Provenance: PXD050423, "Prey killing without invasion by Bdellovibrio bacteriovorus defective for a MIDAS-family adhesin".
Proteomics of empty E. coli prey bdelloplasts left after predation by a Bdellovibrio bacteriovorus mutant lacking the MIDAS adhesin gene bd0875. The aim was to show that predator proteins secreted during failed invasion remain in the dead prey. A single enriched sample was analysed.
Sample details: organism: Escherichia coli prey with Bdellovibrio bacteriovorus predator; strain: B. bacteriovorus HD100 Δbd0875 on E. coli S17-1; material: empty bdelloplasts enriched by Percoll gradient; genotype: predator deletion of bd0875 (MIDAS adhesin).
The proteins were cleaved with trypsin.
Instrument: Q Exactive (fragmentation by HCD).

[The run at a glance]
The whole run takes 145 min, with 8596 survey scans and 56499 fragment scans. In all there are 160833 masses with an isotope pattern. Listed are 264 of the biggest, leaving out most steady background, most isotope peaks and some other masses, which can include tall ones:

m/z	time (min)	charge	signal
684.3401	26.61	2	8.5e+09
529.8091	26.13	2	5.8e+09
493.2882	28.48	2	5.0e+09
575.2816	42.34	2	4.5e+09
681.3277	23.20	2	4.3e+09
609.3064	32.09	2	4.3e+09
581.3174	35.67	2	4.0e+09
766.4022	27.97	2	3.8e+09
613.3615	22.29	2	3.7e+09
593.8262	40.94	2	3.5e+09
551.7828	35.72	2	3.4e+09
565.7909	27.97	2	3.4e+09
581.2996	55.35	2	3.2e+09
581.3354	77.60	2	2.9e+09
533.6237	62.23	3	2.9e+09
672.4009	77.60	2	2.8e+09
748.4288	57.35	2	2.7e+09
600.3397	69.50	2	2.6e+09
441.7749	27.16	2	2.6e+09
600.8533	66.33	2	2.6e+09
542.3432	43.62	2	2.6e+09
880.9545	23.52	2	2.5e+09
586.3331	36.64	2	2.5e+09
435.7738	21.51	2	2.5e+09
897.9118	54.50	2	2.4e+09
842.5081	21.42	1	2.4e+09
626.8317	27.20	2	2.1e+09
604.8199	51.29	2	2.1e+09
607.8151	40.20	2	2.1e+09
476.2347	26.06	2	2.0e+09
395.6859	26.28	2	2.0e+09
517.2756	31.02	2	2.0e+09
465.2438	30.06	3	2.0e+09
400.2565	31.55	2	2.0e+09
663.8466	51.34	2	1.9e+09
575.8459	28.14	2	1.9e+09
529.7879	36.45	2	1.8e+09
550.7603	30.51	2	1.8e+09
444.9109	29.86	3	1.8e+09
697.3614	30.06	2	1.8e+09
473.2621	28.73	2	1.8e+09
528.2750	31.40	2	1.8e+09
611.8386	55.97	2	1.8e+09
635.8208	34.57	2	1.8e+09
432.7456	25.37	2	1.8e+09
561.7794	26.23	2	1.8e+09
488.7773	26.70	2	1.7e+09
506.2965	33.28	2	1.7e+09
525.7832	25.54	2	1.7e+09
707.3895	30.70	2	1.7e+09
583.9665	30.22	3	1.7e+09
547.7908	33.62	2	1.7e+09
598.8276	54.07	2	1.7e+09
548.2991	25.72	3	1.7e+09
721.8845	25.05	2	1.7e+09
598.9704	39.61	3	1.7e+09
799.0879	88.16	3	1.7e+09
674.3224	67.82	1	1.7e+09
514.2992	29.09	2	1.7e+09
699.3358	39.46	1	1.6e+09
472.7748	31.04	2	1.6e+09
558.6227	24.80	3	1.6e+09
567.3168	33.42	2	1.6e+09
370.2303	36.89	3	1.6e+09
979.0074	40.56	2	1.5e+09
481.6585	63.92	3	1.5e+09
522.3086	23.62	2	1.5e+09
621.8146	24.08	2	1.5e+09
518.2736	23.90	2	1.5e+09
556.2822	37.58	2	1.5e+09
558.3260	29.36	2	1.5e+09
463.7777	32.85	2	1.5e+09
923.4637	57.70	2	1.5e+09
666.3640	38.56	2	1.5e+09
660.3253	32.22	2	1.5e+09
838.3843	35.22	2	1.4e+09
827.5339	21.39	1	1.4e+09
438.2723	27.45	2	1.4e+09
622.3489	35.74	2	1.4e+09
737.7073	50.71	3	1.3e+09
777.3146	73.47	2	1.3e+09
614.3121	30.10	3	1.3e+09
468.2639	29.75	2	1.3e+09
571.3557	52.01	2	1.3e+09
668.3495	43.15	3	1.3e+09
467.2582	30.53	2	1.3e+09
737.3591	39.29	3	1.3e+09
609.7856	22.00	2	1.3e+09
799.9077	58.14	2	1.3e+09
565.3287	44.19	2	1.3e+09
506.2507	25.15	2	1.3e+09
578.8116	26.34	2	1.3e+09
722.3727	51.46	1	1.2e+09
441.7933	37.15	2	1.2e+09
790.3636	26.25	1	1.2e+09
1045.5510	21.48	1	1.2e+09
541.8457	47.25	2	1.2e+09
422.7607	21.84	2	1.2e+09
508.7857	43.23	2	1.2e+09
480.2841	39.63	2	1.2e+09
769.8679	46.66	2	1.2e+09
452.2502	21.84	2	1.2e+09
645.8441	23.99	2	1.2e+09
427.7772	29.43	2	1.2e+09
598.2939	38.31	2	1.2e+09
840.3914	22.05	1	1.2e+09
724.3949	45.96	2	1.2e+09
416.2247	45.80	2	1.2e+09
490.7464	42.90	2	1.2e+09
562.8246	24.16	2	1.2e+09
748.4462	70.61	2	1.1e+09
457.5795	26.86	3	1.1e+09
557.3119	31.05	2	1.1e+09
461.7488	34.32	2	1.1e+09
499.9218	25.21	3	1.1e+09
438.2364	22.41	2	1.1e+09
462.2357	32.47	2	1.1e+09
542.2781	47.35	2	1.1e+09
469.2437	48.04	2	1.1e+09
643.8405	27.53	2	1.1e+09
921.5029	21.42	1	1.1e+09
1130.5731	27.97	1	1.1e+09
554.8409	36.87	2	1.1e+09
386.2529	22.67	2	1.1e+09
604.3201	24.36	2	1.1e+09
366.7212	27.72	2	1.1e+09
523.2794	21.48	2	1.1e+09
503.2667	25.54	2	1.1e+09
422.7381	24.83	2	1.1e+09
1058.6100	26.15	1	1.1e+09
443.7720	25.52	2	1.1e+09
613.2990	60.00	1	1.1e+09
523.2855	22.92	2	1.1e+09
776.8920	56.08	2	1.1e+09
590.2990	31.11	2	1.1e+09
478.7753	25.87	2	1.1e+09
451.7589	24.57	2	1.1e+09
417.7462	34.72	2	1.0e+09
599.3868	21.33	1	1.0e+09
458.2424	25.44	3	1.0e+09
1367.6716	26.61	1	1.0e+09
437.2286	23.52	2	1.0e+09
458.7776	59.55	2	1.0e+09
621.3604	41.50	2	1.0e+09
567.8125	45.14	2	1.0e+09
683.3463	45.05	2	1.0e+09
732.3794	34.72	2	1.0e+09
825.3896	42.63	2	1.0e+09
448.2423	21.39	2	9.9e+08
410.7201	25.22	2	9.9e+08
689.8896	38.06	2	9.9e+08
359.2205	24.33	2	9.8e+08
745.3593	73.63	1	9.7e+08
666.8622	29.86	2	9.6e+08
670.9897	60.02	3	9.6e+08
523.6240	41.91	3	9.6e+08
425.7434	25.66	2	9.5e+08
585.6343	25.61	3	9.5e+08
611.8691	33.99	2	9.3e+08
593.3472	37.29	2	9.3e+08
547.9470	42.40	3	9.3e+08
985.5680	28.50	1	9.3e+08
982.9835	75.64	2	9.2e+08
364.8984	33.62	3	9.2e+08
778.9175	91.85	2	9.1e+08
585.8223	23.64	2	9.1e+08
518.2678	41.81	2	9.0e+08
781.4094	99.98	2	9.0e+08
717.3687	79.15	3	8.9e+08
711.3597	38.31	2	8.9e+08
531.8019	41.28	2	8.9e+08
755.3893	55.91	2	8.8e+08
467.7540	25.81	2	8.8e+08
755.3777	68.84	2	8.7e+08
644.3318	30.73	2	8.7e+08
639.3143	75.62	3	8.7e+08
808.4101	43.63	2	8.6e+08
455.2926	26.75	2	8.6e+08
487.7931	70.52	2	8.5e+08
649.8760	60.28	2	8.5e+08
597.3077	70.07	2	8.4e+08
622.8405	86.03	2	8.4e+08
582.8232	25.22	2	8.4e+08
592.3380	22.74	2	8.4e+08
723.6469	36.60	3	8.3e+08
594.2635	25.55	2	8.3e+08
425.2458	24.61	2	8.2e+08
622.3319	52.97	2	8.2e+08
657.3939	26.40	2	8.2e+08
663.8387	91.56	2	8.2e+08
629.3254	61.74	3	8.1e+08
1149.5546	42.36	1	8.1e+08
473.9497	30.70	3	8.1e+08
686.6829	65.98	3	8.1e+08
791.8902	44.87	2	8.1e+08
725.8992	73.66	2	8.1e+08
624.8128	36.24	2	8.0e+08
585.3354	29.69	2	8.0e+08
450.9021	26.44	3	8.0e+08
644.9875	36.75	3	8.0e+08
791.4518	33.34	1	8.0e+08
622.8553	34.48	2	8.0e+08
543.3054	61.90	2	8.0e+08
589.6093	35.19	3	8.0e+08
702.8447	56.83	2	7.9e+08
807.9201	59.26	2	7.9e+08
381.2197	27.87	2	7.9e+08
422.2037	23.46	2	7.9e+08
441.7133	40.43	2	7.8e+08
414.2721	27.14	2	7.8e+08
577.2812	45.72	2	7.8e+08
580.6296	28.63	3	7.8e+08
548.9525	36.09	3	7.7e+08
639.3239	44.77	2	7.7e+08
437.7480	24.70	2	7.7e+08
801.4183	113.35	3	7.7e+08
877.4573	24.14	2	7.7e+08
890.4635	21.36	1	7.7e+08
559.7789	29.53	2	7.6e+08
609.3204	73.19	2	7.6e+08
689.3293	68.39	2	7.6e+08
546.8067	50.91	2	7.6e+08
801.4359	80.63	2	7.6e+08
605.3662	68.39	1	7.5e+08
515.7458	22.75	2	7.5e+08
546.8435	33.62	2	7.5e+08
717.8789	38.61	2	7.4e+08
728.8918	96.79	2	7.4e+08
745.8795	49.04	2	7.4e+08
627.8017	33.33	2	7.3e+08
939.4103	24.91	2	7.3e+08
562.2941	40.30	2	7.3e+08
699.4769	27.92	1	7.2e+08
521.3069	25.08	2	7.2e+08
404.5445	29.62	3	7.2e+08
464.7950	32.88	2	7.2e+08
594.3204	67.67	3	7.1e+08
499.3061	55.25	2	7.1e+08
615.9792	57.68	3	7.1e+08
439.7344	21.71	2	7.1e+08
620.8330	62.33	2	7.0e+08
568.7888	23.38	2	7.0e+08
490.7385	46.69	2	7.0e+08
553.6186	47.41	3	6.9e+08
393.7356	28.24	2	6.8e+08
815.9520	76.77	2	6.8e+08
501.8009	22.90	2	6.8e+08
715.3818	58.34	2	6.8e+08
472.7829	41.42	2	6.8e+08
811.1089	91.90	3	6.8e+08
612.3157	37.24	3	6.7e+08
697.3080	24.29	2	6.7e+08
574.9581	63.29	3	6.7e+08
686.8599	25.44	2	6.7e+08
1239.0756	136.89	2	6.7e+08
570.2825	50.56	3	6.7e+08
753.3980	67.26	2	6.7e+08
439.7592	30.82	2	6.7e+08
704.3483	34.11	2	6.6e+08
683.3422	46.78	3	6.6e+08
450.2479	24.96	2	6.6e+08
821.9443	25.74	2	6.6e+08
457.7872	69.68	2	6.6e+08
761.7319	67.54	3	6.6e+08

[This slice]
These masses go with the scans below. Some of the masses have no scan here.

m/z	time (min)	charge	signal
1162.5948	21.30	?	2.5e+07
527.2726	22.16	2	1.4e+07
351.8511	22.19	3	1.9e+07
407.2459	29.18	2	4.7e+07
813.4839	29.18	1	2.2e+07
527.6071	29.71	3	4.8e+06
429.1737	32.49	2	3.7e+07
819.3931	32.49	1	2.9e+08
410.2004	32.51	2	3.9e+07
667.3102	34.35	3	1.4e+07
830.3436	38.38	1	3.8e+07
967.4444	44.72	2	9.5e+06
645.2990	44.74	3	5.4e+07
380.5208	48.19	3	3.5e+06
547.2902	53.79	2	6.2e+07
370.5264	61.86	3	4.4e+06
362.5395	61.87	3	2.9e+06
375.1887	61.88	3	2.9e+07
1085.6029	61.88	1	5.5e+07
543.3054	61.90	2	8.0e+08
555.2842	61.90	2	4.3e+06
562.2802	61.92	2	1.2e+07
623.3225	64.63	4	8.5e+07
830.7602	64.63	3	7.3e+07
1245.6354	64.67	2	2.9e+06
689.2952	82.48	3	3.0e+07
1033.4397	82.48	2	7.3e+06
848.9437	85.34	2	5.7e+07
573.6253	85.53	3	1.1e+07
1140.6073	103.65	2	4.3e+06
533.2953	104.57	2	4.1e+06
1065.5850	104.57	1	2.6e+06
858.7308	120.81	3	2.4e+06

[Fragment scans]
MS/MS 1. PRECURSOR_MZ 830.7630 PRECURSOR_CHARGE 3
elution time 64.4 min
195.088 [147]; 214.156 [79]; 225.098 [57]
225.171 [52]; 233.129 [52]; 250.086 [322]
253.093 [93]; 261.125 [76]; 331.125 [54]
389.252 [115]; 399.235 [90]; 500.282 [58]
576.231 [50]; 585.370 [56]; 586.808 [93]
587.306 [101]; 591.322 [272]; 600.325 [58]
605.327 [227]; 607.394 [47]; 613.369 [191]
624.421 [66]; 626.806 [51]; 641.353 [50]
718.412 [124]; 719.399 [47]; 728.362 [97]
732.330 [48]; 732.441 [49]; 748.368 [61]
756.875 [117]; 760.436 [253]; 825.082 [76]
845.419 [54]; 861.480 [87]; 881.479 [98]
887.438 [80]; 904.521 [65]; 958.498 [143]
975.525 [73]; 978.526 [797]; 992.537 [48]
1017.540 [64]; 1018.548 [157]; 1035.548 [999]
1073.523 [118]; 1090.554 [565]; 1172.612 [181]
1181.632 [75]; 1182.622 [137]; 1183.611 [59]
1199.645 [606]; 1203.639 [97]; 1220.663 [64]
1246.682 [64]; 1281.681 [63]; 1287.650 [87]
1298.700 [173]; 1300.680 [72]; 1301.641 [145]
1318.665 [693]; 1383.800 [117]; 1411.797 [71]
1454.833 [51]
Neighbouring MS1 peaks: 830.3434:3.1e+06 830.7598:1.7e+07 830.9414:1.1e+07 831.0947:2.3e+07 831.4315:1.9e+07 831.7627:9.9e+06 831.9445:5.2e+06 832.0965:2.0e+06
What it could be: {"RIETLFTNDLDHGPYISETLR": 0.99}
Peak annotations: 389.25: y3, 605.33: y5, 718.41: y6, 881.48: y7, 978.53: y8, 1035.55: y9, 1172.61: y10, 586.81: y10(2+), 399.24: b3, 500.28: b4, 613.37: b5, 760.44: b6, 861.48: b7, 975.53: b8, 1090.55: b9, 1203.64: b10, 1318.67: b11, 728.36: b12(2+), 756.88: b13(2+), 1017.54: y9-H2O, 958.50: b8-NH3, 1073.52: b9-NH3, 1301.64: b11-NH3, 748.37: b13-NH3(2+), 585.37: a5, 732.44: a6, 825.08: precursor-NH3(3+), 195.09: int HG, 225.10: int DH-CO, 233.13: int PY-CO, 253.09: int DH, 261.13: int PY, 331.13: int TND, 587.31: y10(2+) 13C

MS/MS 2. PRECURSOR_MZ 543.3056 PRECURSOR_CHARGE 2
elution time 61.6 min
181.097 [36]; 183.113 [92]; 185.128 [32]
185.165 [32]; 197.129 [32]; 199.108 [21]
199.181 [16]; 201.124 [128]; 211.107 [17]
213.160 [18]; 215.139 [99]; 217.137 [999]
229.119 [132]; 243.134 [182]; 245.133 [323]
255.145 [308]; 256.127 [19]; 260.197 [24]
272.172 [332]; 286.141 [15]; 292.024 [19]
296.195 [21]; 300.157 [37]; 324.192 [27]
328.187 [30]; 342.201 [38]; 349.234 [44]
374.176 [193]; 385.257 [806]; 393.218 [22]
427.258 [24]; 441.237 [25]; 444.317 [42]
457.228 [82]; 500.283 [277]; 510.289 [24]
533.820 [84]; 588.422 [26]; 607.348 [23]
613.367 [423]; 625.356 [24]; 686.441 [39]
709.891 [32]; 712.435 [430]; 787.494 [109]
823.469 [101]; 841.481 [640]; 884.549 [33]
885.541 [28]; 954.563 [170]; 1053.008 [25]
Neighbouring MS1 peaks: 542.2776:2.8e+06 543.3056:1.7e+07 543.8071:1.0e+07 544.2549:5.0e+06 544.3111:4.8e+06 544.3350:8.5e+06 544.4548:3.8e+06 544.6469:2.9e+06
What it could be: {"MLEVLDIPR": 0.99}
Peak annotations: 272.17: y2, 385.26: y3, 500.28: y4, 613.37: y5, 712.44: y6, 841.48: y7, 954.56: y8, 245.13: b2, 374.18: b3, 255.15: y2-NH3, 823.47: y7-H2O, 217.14: a2, 185.17: int VL-CO, 201.12: int EV-CO, 211.11: int EV-H2O, 213.16: int VL, 215.14: int LE-CO, 229.12: int EV, 243.13: int LE, 324.19: int LEV-H2O, 328.19: int VLD, 342.20: int LEV, 457.23: int EVLD

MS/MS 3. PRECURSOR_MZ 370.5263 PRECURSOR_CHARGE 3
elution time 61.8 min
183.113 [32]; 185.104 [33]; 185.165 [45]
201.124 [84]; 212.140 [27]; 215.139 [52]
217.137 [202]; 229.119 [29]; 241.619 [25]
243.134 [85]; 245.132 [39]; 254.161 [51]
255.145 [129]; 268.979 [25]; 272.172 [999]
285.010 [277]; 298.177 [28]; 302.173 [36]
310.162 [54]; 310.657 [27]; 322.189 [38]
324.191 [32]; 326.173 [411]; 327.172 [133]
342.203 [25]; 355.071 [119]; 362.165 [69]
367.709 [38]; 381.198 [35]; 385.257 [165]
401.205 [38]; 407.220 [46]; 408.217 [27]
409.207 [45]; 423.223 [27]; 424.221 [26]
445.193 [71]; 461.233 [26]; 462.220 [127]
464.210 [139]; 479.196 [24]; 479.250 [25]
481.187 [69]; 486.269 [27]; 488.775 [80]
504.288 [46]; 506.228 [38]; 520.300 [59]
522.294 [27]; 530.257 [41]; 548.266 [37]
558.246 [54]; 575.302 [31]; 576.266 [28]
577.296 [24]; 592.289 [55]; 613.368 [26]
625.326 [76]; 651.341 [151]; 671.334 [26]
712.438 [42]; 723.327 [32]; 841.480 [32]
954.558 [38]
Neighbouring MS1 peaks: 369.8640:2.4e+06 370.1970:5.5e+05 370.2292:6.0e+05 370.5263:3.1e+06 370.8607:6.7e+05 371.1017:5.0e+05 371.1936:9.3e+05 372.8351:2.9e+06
What it could be: no reliable match

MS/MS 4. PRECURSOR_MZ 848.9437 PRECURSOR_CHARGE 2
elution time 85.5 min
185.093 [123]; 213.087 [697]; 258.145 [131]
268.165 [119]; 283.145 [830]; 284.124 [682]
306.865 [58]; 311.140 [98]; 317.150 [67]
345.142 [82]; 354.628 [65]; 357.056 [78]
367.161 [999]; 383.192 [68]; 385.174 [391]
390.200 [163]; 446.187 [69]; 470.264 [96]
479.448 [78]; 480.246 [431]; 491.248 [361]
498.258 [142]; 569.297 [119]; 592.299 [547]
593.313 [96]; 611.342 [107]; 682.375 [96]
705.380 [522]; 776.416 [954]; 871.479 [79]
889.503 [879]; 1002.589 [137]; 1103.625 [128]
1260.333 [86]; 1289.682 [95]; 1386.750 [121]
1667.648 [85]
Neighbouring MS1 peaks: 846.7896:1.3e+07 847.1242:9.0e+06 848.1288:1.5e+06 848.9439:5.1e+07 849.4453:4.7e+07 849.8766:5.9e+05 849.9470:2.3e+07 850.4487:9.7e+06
What it could be: {"YFPDATILALTTNEK": 0.99}
Peak annotations: 390.20: y3, 491.25: y4, 592.30: y5, 705.38: y6, 776.42: y7, 889.50: y8, 1002.59: y9, 1103.63: y10, 1386.75: y13, 311.14: b2, 258.15: y2-H2O, 283.15: a2, 185.09: int PD-CO, 213.09: int PD, 284.12: int PDA, 345.14: int TNE, 385.17: int PDAT, 446.19: int TTNE, 498.26: int PDATI, 611.34: int PDATIL

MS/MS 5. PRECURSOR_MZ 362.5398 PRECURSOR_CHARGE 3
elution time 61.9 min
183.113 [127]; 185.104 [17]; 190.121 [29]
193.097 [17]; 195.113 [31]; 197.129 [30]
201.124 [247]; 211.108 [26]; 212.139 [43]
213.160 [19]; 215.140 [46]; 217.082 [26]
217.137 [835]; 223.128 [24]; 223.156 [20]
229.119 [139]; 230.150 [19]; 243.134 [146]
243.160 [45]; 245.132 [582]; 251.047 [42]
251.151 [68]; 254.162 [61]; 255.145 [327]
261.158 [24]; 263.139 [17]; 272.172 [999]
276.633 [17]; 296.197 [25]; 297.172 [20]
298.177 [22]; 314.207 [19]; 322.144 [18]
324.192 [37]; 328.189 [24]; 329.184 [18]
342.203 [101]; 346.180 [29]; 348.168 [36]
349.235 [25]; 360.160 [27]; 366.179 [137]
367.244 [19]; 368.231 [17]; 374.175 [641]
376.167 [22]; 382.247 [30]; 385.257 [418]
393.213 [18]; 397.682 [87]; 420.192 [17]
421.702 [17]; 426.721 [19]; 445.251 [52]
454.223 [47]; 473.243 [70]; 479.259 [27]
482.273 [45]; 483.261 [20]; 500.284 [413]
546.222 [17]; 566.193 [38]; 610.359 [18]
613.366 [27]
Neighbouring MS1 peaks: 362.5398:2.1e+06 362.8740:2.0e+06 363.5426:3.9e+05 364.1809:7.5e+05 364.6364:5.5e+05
The same neutral mass as scan 2, in a different charge state and at about the same time. The peaks in common include that scan's b2, b3, y2, y3, y4 and y5.
What it could be: {"MLEVLDIPR": 0.99}
Peak annotations: 272.17: y2, 385.26: y3, 500.28: y4, 613.37: y5, 245.13: b2, 374.18: b3, 473.24: b4, 254.16: y2-H2O, 255.15: y2-NH3, 367.24: y3-H2O, 368.23: y3-NH3, 482.27: y4-H2O, 483.26: y4-NH3, 217.14: a2, 346.18: a3, 445.25: a4, 201.12: int EV-CO, 211.11: int EV-H2O, 213.16: int VL, 215.14: int LE-CO, 229.12: int EV, 243.13: int LE, 324.19: int LEV-H2O, 328.19: int VLD, 342.20: int LEV

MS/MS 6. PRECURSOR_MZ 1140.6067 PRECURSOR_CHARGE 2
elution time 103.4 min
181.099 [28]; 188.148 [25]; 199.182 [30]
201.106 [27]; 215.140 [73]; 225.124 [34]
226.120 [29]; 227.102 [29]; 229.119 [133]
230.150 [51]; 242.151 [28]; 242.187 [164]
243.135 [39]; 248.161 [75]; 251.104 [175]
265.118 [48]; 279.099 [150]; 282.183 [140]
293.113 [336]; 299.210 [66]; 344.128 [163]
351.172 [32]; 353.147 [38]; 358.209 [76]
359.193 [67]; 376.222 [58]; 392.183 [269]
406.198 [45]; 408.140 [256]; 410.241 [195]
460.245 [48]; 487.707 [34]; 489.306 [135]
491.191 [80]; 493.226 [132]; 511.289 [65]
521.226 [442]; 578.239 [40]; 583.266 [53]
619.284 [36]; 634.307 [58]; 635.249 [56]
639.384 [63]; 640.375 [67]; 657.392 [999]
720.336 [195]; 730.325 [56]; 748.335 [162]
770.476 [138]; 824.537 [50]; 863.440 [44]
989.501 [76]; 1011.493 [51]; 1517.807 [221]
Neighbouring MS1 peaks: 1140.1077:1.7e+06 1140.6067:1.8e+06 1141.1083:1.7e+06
What it could be: {"LDYELKPMDFSGIIPALQTK as its M+1 isotope": 0.99}
Peak annotations: 248.16: y2, 376.22: y3, 489.31: y4, 657.39: y6, 770.48: y7, 1517.81: y14, 229.12: b2, 392.18: b3, 521.23: b4, 634.31: b5, 230.15: y2-H2O, 358.21: y3-H2O, 359.19: y3-NH3, 639.38: y6-H2O, 640.38: y6-NH3, 215.14: int EL-CO, 225.12: int EL-H2O, 242.15: int LQ, 242.19: int LK, 243.14: int EL, 251.10: int DY-CO, 265.12: int YE-CO, 279.10: int DY, 282.18: int IPA, 293.11: int YE, 344.13: int PMD, 406.20: int YEL, 408.14: int DYE, 410.24: int PALQ, 511.29: int PALQT, 635.25: int PMDFSG

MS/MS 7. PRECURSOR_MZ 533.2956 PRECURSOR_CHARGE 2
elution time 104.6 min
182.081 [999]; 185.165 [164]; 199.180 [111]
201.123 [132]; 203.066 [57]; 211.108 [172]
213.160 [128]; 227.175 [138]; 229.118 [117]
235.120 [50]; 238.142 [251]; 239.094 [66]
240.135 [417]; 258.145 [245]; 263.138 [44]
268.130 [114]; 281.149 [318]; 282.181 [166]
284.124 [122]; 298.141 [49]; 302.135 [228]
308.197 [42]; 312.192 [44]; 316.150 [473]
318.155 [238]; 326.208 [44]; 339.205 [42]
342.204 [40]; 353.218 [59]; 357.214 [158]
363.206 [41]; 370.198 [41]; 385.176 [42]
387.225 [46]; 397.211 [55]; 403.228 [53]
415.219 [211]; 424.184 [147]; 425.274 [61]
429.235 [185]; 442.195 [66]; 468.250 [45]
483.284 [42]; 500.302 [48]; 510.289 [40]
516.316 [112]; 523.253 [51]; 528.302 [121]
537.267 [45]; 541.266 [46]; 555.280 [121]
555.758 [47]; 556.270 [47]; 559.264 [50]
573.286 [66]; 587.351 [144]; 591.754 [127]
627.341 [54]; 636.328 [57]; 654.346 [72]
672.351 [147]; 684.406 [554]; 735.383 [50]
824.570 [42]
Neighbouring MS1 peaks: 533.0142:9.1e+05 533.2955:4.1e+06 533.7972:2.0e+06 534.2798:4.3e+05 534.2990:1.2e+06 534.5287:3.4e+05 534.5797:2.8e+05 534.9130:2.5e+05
What it could be: {"GSLVSDLIVY": 0.99}
Peak annotations: 182.08: y1, 281.15: y2, 258.15: b3, 357.21: b4, 672.35: b7, 263.14: y2-H2O, 240.14: b3-H2O, 339.21: b4-H2O, 541.27: b6-H2O, 654.35: b7-H2O, 284.12: int VSD-H2O, 298.14: int SDL-H2O, 302.14: int VSD, 316.15: int SDL, 342.20: int DLI, 387.23: int SLVS, 415.22: int LVSD, 429.24: int SDLI

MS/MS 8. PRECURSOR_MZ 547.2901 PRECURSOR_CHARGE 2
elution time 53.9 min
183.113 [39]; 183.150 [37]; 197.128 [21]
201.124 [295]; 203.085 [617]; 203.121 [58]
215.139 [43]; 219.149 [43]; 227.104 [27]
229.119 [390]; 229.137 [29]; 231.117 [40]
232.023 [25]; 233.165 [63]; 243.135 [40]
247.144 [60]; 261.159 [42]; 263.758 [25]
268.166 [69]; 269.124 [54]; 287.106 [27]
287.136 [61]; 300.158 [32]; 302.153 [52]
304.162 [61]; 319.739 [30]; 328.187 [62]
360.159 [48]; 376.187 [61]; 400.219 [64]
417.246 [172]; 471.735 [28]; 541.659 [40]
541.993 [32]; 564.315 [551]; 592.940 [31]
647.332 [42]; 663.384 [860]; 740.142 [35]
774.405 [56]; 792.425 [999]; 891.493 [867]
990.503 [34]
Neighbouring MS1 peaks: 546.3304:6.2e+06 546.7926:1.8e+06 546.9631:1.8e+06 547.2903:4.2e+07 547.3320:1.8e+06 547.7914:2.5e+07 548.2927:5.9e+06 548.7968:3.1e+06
What it could be: {"AMVEVFLER": 0.99}
Peak annotations: 304.16: y2, 417.25: y3, 564.32: y4, 663.38: y5, 792.43: y6, 891.49: y7, 203.09: b2, 302.15: b3, 287.14: y2-NH3, 400.22: y3-NH3, 201.12: int VE-CO, 203.12: int MV-CO, 215.14: int LE-CO, 219.15: int VF-CO, 229.12: int VE, 231.12: int MV, 233.17: int FL-CO, 243.14: int LE, 247.14: int VF, 261.16: int FL, 328.19: int VEV, 360.16: int MVE, 376.19: int EVF

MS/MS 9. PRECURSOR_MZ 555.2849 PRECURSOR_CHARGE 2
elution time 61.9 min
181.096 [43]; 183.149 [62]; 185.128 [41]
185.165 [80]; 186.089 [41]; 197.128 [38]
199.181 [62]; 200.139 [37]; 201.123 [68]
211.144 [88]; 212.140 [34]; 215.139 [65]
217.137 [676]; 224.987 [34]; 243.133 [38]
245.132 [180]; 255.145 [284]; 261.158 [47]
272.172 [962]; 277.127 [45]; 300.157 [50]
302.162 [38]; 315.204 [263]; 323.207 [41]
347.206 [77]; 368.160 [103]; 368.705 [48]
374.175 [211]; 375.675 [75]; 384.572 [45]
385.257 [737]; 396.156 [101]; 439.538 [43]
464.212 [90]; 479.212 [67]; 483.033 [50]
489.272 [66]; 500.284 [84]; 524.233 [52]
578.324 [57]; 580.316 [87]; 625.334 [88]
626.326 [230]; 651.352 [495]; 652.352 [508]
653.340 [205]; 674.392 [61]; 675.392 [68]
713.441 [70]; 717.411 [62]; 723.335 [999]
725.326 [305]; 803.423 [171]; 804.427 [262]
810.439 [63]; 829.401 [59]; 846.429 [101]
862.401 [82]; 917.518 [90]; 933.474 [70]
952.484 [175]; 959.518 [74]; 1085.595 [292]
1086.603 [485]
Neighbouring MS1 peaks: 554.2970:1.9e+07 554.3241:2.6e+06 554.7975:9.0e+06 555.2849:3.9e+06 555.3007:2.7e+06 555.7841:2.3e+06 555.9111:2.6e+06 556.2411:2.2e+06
Relative to scan 5, this peptide measures about 23.96 Da heavier. Recurring here: scan 5's b2, b3, y2 and y3.
What it could be: {"MLEVLDIPR + an aluminium ion in place of three protons (+23.958 Da) (site open)": 0.90}
Peak annotations: 272.17: y2, 385.26: y3, 368.71: y6(2+), 245.13: b2, 374.18: b3, 255.15: y2-NH3, 217.14: a2

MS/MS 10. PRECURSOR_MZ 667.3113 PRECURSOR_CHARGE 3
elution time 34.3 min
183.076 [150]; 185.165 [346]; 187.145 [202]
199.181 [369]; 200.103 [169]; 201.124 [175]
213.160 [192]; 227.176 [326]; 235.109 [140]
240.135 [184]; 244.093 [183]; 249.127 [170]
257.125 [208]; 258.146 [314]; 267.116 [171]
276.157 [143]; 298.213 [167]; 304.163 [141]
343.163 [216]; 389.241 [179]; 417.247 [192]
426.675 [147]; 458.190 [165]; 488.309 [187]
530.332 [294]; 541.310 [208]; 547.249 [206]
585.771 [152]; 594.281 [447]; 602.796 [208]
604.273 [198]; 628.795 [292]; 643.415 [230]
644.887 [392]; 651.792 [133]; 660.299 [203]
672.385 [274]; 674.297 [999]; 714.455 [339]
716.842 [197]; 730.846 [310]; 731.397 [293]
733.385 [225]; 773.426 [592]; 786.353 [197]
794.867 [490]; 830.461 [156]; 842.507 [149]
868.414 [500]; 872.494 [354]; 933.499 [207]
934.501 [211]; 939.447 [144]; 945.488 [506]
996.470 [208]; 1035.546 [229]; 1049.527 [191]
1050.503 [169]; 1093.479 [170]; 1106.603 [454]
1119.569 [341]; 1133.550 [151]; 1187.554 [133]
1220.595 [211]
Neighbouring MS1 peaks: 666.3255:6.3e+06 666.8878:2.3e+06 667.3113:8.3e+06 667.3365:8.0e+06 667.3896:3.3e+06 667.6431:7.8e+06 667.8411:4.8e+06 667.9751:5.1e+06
What it could be: {"GPLNNPADRDHC(cam)IQYMV": 0.75}
Peak annotations: 249.13: y2, 1050.50: b10, 1187.55: b11, 594.28: b11(2+), 674.30: b12(2+), 730.85: b13(2+), 794.87: b14(2+), 585.77: b11-NH3(2+), 786.35: b14-NH3(2+)

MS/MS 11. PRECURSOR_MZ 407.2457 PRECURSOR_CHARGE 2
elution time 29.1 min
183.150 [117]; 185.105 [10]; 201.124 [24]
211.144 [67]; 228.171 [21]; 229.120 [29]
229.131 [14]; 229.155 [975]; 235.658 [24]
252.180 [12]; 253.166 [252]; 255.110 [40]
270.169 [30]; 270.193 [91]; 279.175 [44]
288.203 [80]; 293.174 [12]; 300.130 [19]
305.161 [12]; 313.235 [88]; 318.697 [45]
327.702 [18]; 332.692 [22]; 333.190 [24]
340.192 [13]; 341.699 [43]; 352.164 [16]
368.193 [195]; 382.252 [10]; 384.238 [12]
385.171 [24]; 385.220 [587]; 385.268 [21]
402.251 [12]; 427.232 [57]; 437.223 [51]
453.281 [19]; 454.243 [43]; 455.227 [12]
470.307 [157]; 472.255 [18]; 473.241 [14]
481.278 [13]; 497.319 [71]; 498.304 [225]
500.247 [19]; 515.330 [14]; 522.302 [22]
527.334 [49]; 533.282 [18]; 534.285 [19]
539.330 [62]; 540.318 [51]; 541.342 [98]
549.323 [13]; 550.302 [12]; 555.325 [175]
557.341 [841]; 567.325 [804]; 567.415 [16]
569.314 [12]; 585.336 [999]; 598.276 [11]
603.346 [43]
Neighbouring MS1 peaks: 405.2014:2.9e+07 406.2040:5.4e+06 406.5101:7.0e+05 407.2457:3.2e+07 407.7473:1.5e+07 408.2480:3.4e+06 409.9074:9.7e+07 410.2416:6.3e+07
What it could be: {"LRDLSPL": 0.90}
Peak annotations: 229.16: y2, 270.19: b2, 385.22: b3, 498.30: b4, 585.34: b5, 293.17: b5(2+), 341.70: b6(2+), 211.14: y2-H2O, 252.18: b2-H2O, 253.17: b2-NH3, 368.19: b3-NH3, 481.28: b4-NH3, 567.33: b5-H2O, 332.69: b6-H2O(2+), 470.31: a4, 557.34: a5, 201.12: int LS, 229.12: int DL, 472.26: int RDLS

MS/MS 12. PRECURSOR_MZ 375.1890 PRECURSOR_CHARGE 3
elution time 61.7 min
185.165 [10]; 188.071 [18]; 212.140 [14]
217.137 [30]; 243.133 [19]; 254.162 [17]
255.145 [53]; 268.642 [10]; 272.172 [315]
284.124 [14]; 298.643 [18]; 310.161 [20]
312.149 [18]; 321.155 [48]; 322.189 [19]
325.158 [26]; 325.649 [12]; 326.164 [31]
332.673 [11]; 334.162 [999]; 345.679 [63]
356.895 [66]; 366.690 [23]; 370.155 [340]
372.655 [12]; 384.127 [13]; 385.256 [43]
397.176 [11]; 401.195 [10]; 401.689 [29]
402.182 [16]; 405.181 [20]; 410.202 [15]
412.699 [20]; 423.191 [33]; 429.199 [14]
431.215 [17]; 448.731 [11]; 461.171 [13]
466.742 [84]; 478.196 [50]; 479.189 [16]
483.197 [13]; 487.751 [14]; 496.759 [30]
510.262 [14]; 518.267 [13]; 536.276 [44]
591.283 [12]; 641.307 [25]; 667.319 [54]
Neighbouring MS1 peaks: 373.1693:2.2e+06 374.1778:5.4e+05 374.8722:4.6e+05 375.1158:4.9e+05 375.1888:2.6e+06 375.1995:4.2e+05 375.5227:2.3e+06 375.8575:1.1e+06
What it could be: {"MLEVLDIPR with a calcium ion in place of two protons (+37.947 Da) (unlocalised)": 0.90}
Peak annotations: 272.17: y2, 385.26: y3, 326.16: y5(2+), 496.76: y8(2+), 254.16: y2-H2O, 255.15: y2-NH3, 366.69: y6-H2O(2+), 431.22: y7-H2O(2+), 487.75: y8-H2O(2+), 217.14: a2

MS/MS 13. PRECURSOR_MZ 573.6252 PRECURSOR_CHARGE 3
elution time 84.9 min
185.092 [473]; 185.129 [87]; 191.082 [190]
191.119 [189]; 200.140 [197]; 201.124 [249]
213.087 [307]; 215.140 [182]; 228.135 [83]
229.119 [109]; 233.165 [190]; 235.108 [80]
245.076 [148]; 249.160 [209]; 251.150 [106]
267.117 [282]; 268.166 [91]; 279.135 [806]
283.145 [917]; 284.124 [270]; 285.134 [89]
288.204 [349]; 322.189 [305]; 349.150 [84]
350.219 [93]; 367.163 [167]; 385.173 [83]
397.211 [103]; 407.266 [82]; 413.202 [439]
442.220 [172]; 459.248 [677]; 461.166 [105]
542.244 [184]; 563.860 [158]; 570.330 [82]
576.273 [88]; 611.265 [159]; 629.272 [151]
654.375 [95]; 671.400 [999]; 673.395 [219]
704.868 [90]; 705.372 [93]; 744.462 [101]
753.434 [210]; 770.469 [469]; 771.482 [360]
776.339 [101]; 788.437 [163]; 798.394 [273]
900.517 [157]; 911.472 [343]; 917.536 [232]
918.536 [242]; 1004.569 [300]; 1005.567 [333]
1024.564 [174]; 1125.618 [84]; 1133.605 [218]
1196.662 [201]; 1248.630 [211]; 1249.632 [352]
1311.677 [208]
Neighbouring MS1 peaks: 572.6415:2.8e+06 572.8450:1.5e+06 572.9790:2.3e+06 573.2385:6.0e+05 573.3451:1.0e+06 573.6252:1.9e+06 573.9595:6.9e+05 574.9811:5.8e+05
Compared with scan 4, this peptide measures about 21.98 Da heavier. Moved by the same mass: that scan's y7 to 798.39, y8 to 911.47, y9 to 1024.56, y10 to 1125.62.
What it could be: {"YFPDATILALTTNEK and a sodium ion in place of a proton (+21.982 Da), position not fixed by the fragments": 0.70}
Peak annotations: 798.39: y7, 911.47: y8, 1024.56: y9, 1125.62: y10, 1196.66: y11, 1311.68: y12, 704.87: y13(2+), 283.15: a2, 705.37: y13(2+) 13C

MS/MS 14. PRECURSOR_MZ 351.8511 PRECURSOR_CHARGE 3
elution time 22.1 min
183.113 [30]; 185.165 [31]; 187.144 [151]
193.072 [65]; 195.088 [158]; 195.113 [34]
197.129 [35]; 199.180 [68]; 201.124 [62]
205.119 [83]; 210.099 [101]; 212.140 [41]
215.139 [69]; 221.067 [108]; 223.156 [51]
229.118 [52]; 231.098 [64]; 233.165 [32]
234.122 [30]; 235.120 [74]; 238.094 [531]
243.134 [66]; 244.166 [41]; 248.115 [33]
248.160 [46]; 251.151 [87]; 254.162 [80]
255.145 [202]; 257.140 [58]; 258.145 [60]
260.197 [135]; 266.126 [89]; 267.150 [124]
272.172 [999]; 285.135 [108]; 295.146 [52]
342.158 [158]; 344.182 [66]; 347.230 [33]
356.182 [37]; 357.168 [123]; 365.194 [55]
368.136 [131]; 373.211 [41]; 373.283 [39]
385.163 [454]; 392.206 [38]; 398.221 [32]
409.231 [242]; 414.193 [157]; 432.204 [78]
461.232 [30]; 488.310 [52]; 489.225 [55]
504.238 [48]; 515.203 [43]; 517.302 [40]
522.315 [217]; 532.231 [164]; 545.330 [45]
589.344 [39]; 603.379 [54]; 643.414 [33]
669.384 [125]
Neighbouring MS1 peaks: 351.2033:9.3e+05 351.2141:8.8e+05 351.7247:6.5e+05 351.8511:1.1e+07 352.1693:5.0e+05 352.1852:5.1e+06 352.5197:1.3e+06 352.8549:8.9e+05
What it could be: {"(carb)-GHFFLHPR": 0.85}
Peak annotations: 272.17: y2, 409.23: y3, 205.12: y3(2+), 522.32: y4, 669.38: y5, 238.09: b2, 385.16: b3, 532.23: b4, 254.16: y2-H2O, 255.15: y2-NH3, 392.21: y3-NH3, 210.10: a2, 357.17: a3, 504.24: a4, 223.16: int LH-CO, 235.12: int HP, 251.15: int LH, 257.14: int HF-CO, 267.15: int FF-CO, 285.14: int HF, 295.15: int FF, 398.22: int FLH, 432.20: int HFF

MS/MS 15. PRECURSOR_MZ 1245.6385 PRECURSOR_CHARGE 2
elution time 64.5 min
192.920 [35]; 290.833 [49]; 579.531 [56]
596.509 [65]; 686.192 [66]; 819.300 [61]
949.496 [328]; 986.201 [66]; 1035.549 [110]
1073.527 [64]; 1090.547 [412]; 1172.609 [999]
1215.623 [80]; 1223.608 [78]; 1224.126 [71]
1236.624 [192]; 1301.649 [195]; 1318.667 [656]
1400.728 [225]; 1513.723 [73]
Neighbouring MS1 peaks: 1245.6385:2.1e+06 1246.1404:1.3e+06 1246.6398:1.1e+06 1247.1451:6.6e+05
The same neutral mass as scan 1, at another charge and at about the same time. The peaks in common include scan 1's b9, b11, y9 and y10.
What it could be: {"RIETLFTNDLDHGPYISETLR": 0.60}
Peak annotations: 1035.55: y9, 1172.61: y10, 1400.73: y12, 1090.55: b9, 1318.67: b11, 1073.53: b9-NH3, 1301.65: b11-NH3, 1236.62: precursor-H2O(2+)

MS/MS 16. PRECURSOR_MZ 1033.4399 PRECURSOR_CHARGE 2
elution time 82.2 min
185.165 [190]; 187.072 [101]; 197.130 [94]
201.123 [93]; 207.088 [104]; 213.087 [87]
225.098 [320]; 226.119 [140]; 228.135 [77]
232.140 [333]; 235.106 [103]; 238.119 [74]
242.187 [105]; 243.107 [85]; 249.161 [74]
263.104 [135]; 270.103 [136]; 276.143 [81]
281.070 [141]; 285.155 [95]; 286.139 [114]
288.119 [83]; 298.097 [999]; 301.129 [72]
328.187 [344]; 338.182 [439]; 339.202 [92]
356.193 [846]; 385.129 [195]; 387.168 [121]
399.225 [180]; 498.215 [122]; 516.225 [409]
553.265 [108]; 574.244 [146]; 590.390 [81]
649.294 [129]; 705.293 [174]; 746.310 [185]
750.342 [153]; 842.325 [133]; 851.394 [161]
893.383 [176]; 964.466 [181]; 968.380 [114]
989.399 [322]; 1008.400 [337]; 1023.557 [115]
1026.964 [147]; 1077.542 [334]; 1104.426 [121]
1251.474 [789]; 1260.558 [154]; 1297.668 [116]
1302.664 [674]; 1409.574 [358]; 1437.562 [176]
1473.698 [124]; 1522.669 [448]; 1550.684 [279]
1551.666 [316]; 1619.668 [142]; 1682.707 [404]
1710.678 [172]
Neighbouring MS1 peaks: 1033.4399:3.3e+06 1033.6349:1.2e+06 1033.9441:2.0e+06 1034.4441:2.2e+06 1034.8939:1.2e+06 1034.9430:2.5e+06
What it could be: {"FDFPDRDDENWLC(cam)HSL": 0.90}
Peak annotations: 356.19: y3, 516.23: y4, 263.10: b2, 893.38: b7, 1008.40: b8, 1251.47: b10, 1437.56: b11, 1550.68: b12, 1710.68: b13, 201.12: y2-H2O, 338.18: y3-H2O, 498.22: y4-H2O, 235.11: a2, 1409.57: a11, 1522.67: a12, 385.13: int C(cam)HS, 574.24: int NWLC(cam)

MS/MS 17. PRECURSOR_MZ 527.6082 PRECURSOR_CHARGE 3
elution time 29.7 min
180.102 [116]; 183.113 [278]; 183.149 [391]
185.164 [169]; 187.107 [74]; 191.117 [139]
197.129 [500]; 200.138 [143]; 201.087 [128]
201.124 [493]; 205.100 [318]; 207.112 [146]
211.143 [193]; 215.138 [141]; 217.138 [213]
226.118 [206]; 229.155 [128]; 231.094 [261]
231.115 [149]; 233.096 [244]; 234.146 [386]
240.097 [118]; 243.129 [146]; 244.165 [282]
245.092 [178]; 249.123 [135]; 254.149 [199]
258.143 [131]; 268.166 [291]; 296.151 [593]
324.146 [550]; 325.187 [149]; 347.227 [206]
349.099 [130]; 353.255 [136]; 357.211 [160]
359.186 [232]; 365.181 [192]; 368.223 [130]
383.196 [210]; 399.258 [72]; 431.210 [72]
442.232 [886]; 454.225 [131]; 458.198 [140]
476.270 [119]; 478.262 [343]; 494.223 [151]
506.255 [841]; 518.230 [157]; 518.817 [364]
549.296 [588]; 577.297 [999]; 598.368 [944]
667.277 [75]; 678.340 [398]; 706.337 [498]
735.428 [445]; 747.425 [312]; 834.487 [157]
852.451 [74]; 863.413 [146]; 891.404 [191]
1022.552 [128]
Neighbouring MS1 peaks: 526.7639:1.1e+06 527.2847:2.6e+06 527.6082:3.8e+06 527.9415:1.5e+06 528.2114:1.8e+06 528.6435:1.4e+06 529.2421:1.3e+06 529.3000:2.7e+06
What it could be: {"RMAFAEQGITELSK": 0.99}
Peak annotations: 234.15: y2, 347.23: y3, 476.27: y4, 747.43: y7, 359.19: b3, 506.26: b4, 577.30: b5, 706.34: b6, 891.40: b8, 478.26: a4, 549.30: a5, 678.34: a6

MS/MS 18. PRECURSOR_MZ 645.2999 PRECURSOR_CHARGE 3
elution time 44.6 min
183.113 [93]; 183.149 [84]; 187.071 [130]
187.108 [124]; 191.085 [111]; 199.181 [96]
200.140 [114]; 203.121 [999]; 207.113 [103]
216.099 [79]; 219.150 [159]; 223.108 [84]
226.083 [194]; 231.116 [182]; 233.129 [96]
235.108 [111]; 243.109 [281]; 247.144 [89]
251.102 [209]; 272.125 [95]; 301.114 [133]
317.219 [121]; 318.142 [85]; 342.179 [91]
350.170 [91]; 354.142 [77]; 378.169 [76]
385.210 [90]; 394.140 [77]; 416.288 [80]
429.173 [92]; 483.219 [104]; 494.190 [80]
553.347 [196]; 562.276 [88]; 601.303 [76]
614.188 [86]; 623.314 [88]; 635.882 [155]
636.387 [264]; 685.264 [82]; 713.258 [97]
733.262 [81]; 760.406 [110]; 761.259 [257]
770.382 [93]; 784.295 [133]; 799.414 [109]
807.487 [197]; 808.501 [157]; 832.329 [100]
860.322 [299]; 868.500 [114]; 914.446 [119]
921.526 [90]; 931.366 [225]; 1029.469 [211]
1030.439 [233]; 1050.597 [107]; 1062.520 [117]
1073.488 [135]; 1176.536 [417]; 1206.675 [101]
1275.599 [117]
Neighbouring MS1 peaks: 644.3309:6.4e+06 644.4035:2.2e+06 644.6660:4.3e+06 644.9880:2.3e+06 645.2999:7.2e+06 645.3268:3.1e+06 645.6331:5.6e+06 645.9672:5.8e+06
What it could be: {"MVGENQVFDDMDHVAVK": 0.99}
Peak annotations: 317.22: y3, 416.29: y4, 553.35: y5, 799.41: y7, 914.45: y8, 1029.47: y9, 1176.54: y10, 1275.60: y11, 231.12: b2, 203.12: a2, 301.11: int GEN, 342.18: int NQV, 429.17: int GENQ

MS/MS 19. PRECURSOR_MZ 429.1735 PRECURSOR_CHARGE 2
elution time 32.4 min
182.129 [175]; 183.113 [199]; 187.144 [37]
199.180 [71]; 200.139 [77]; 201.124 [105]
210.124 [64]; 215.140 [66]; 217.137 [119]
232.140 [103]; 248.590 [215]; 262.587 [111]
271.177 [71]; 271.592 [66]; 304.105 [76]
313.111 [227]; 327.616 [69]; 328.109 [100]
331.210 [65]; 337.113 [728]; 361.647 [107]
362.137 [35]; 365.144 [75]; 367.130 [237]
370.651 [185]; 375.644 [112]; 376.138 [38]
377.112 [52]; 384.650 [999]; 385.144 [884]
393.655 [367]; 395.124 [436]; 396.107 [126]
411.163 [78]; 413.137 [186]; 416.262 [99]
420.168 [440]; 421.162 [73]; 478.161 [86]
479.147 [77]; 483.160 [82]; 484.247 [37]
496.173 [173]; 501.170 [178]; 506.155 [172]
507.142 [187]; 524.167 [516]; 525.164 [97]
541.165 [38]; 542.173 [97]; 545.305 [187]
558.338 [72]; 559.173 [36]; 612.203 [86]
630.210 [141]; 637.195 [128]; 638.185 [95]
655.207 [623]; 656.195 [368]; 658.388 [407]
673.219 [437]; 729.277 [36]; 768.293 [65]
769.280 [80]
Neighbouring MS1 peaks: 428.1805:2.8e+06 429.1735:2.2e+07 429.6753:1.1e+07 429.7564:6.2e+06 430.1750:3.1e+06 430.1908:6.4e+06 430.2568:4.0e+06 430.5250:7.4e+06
What it could be: {"QVEEMLA and a calcium ion in place of two protons (+37.947 Da), position not fixed by the fragments": 0.90}
Peak annotations: 630.21: y5, 729.28: y6, 395.12: b3, 524.17: b4, 655.21: b5, 768.29: b6, 612.20: y5-H2O, 210.12: b2-H2O, 377.11: b3-H2O, 506.16: b4-H2O, 507.14: b4-NH3, 637.20: b5-H2O, 638.19: b5-NH3, 200.14: a2, 367.13: a3, 496.17: a4, 420.17: precursor-H2O(2+), 396.11: int VE(ca)E, 541.17: int E(ca)EML

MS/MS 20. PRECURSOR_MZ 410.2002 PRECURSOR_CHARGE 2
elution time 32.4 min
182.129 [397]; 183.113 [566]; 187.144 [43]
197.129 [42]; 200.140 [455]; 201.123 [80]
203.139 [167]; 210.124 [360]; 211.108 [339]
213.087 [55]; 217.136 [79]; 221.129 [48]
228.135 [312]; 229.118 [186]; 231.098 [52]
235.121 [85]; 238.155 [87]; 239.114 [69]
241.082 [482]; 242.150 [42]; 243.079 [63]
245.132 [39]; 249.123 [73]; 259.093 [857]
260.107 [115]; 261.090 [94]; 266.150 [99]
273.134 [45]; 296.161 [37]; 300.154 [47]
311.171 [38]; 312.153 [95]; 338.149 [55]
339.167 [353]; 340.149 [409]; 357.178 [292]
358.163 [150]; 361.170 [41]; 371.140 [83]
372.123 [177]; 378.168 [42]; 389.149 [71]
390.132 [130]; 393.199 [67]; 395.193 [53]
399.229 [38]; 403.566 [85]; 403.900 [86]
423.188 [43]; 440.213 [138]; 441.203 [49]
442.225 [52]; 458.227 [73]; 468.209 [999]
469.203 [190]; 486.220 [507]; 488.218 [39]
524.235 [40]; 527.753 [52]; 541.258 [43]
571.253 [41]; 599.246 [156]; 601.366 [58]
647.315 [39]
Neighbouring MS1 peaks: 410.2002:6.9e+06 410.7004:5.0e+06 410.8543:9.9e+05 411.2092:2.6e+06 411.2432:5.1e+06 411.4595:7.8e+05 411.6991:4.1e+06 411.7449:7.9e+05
What it could be: {"QVEEMLA": 0.90}
Peak annotations: 203.14: y2, 228.14: b2, 357.18: b3, 486.22: b4, 210.12: b2-H2O, 211.11: b2-NH3, 339.17: b3-H2O, 340.15: b3-NH3, 468.21: b4-H2O, 599.25: b5-H2O, 200.14: a2, 458.23: a4, 201.12: int VE-CO, 217.14: int ML-CO, 229.12: int VE, 231.10: int EE-CO, 241.08: int EE-H2O, 243.08: int EM-H2O, 245.13: int ML, 259.09: int EE, 261.09: int EM, 358.16: int VEE, 372.12: int EEM-H2O, 390.13: int EEM

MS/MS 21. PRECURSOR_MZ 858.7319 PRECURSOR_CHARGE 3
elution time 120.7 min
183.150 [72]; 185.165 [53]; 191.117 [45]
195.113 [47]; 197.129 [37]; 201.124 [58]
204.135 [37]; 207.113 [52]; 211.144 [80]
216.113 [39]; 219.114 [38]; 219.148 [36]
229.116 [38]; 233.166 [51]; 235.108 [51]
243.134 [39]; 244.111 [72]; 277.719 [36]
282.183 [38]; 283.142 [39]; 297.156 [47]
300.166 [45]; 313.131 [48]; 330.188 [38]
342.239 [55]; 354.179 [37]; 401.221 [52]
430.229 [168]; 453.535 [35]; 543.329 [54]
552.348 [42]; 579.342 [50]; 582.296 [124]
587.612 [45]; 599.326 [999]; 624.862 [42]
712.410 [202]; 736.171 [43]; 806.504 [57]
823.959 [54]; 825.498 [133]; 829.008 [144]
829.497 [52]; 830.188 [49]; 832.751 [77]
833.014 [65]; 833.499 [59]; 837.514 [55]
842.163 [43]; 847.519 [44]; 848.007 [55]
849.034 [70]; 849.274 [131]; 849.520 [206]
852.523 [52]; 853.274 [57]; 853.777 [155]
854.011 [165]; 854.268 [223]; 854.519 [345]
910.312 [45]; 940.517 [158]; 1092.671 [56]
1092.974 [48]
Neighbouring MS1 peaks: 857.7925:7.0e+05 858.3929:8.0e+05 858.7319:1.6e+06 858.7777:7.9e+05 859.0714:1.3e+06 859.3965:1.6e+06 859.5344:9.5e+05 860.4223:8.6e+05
What it could be: {"GWSFFNEEM(ox)NEFVDLLPAQQR as its M+1 isotope": 0.85}
Peak annotations: 599.33: y5, 300.17: y5(2+), 712.41: y6, 825.50: y7, 940.52: y8, 244.11: b2, 582.30: y5-NH3, 313.13: b3-H2O, 216.11: a2, 282.18: int LPA, 297.16: int PAQ

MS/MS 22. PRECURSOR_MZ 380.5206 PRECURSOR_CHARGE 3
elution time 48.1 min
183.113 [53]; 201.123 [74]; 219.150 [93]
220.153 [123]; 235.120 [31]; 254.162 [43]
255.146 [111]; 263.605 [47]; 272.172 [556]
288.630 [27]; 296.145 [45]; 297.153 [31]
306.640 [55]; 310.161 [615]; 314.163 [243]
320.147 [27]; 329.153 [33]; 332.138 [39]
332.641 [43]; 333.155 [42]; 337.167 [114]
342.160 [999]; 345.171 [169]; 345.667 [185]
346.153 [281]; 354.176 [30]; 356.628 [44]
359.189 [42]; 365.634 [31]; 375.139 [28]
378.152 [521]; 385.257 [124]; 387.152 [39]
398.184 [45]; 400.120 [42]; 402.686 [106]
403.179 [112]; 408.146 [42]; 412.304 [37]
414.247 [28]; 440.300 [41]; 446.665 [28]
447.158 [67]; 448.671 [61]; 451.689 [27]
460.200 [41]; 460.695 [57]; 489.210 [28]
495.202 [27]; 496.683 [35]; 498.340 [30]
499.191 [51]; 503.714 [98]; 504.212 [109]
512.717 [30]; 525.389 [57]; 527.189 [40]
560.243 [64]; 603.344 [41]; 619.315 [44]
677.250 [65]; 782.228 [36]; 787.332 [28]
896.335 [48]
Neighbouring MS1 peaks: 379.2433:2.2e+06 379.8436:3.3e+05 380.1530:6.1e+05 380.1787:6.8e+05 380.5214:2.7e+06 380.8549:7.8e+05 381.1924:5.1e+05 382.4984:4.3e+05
What it could be: unknown

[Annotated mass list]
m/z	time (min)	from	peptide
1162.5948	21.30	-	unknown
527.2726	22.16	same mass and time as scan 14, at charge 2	(carb)-GHFFLHPR
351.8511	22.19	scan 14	(carb)-GHFFLHPR
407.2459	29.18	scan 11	LRDLSPL
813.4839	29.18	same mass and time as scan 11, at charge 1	LRDLSPL
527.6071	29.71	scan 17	RMAFAEQGITELSK
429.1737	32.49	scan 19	QVEEMLA, carrying a calcium ion in place of two protons (+37.947 Da) at an undetermined site
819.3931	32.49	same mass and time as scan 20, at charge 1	QVEEMLA
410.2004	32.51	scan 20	QVEEMLA
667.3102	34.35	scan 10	GPLNNPADRDHC(cam)IQYMV (uncertain)
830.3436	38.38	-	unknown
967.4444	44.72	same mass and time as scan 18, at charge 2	MVGENQVFDDMDHVAVK
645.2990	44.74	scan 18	MVGENQVFDDMDHVAVK
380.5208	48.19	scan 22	unknown
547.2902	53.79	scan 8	AMVEVFLER
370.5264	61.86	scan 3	unknown
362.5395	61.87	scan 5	MLEVLDIPR
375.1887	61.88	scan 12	MLEVLDIPR with a calcium ion in place of two protons (+37.947 Da); the site is not settled
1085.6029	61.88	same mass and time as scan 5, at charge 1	MLEVLDIPR
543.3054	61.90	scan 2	MLEVLDIPR
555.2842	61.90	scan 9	MLEVLDIPR + an aluminium ion in place of three protons (+23.958 Da) (site open)
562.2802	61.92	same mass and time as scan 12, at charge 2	MLEVLDIPR, carrying a calcium ion in place of two protons (+37.947 Da) at an undetermined site
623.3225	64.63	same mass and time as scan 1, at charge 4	RIETLFTNDLDHGPYISETLR
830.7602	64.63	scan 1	RIETLFTNDLDHGPYISETLR
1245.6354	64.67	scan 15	RIETLFTNDLDHGPYISETLR (uncertain)
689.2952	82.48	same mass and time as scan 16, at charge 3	FDFPDRDDENWLC(cam)HSL
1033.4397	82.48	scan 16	FDFPDRDDENWLC(cam)HSL
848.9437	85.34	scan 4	YFPDATILALTTNEK
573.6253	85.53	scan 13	YFPDATILALTTNEK with a sodium ion in place of a proton (+21.982 Da) (unlocalised) (uncertain)
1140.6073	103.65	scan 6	LDYELKPMDFSGIIPALQTK as its M+1 isotope
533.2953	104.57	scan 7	GSLVSDLIVY
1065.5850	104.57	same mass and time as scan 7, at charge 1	GSLVSDLIVY
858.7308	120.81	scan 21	GWSFFNEEM(ox)NEFVDLLPAQQR as its M+1 isotope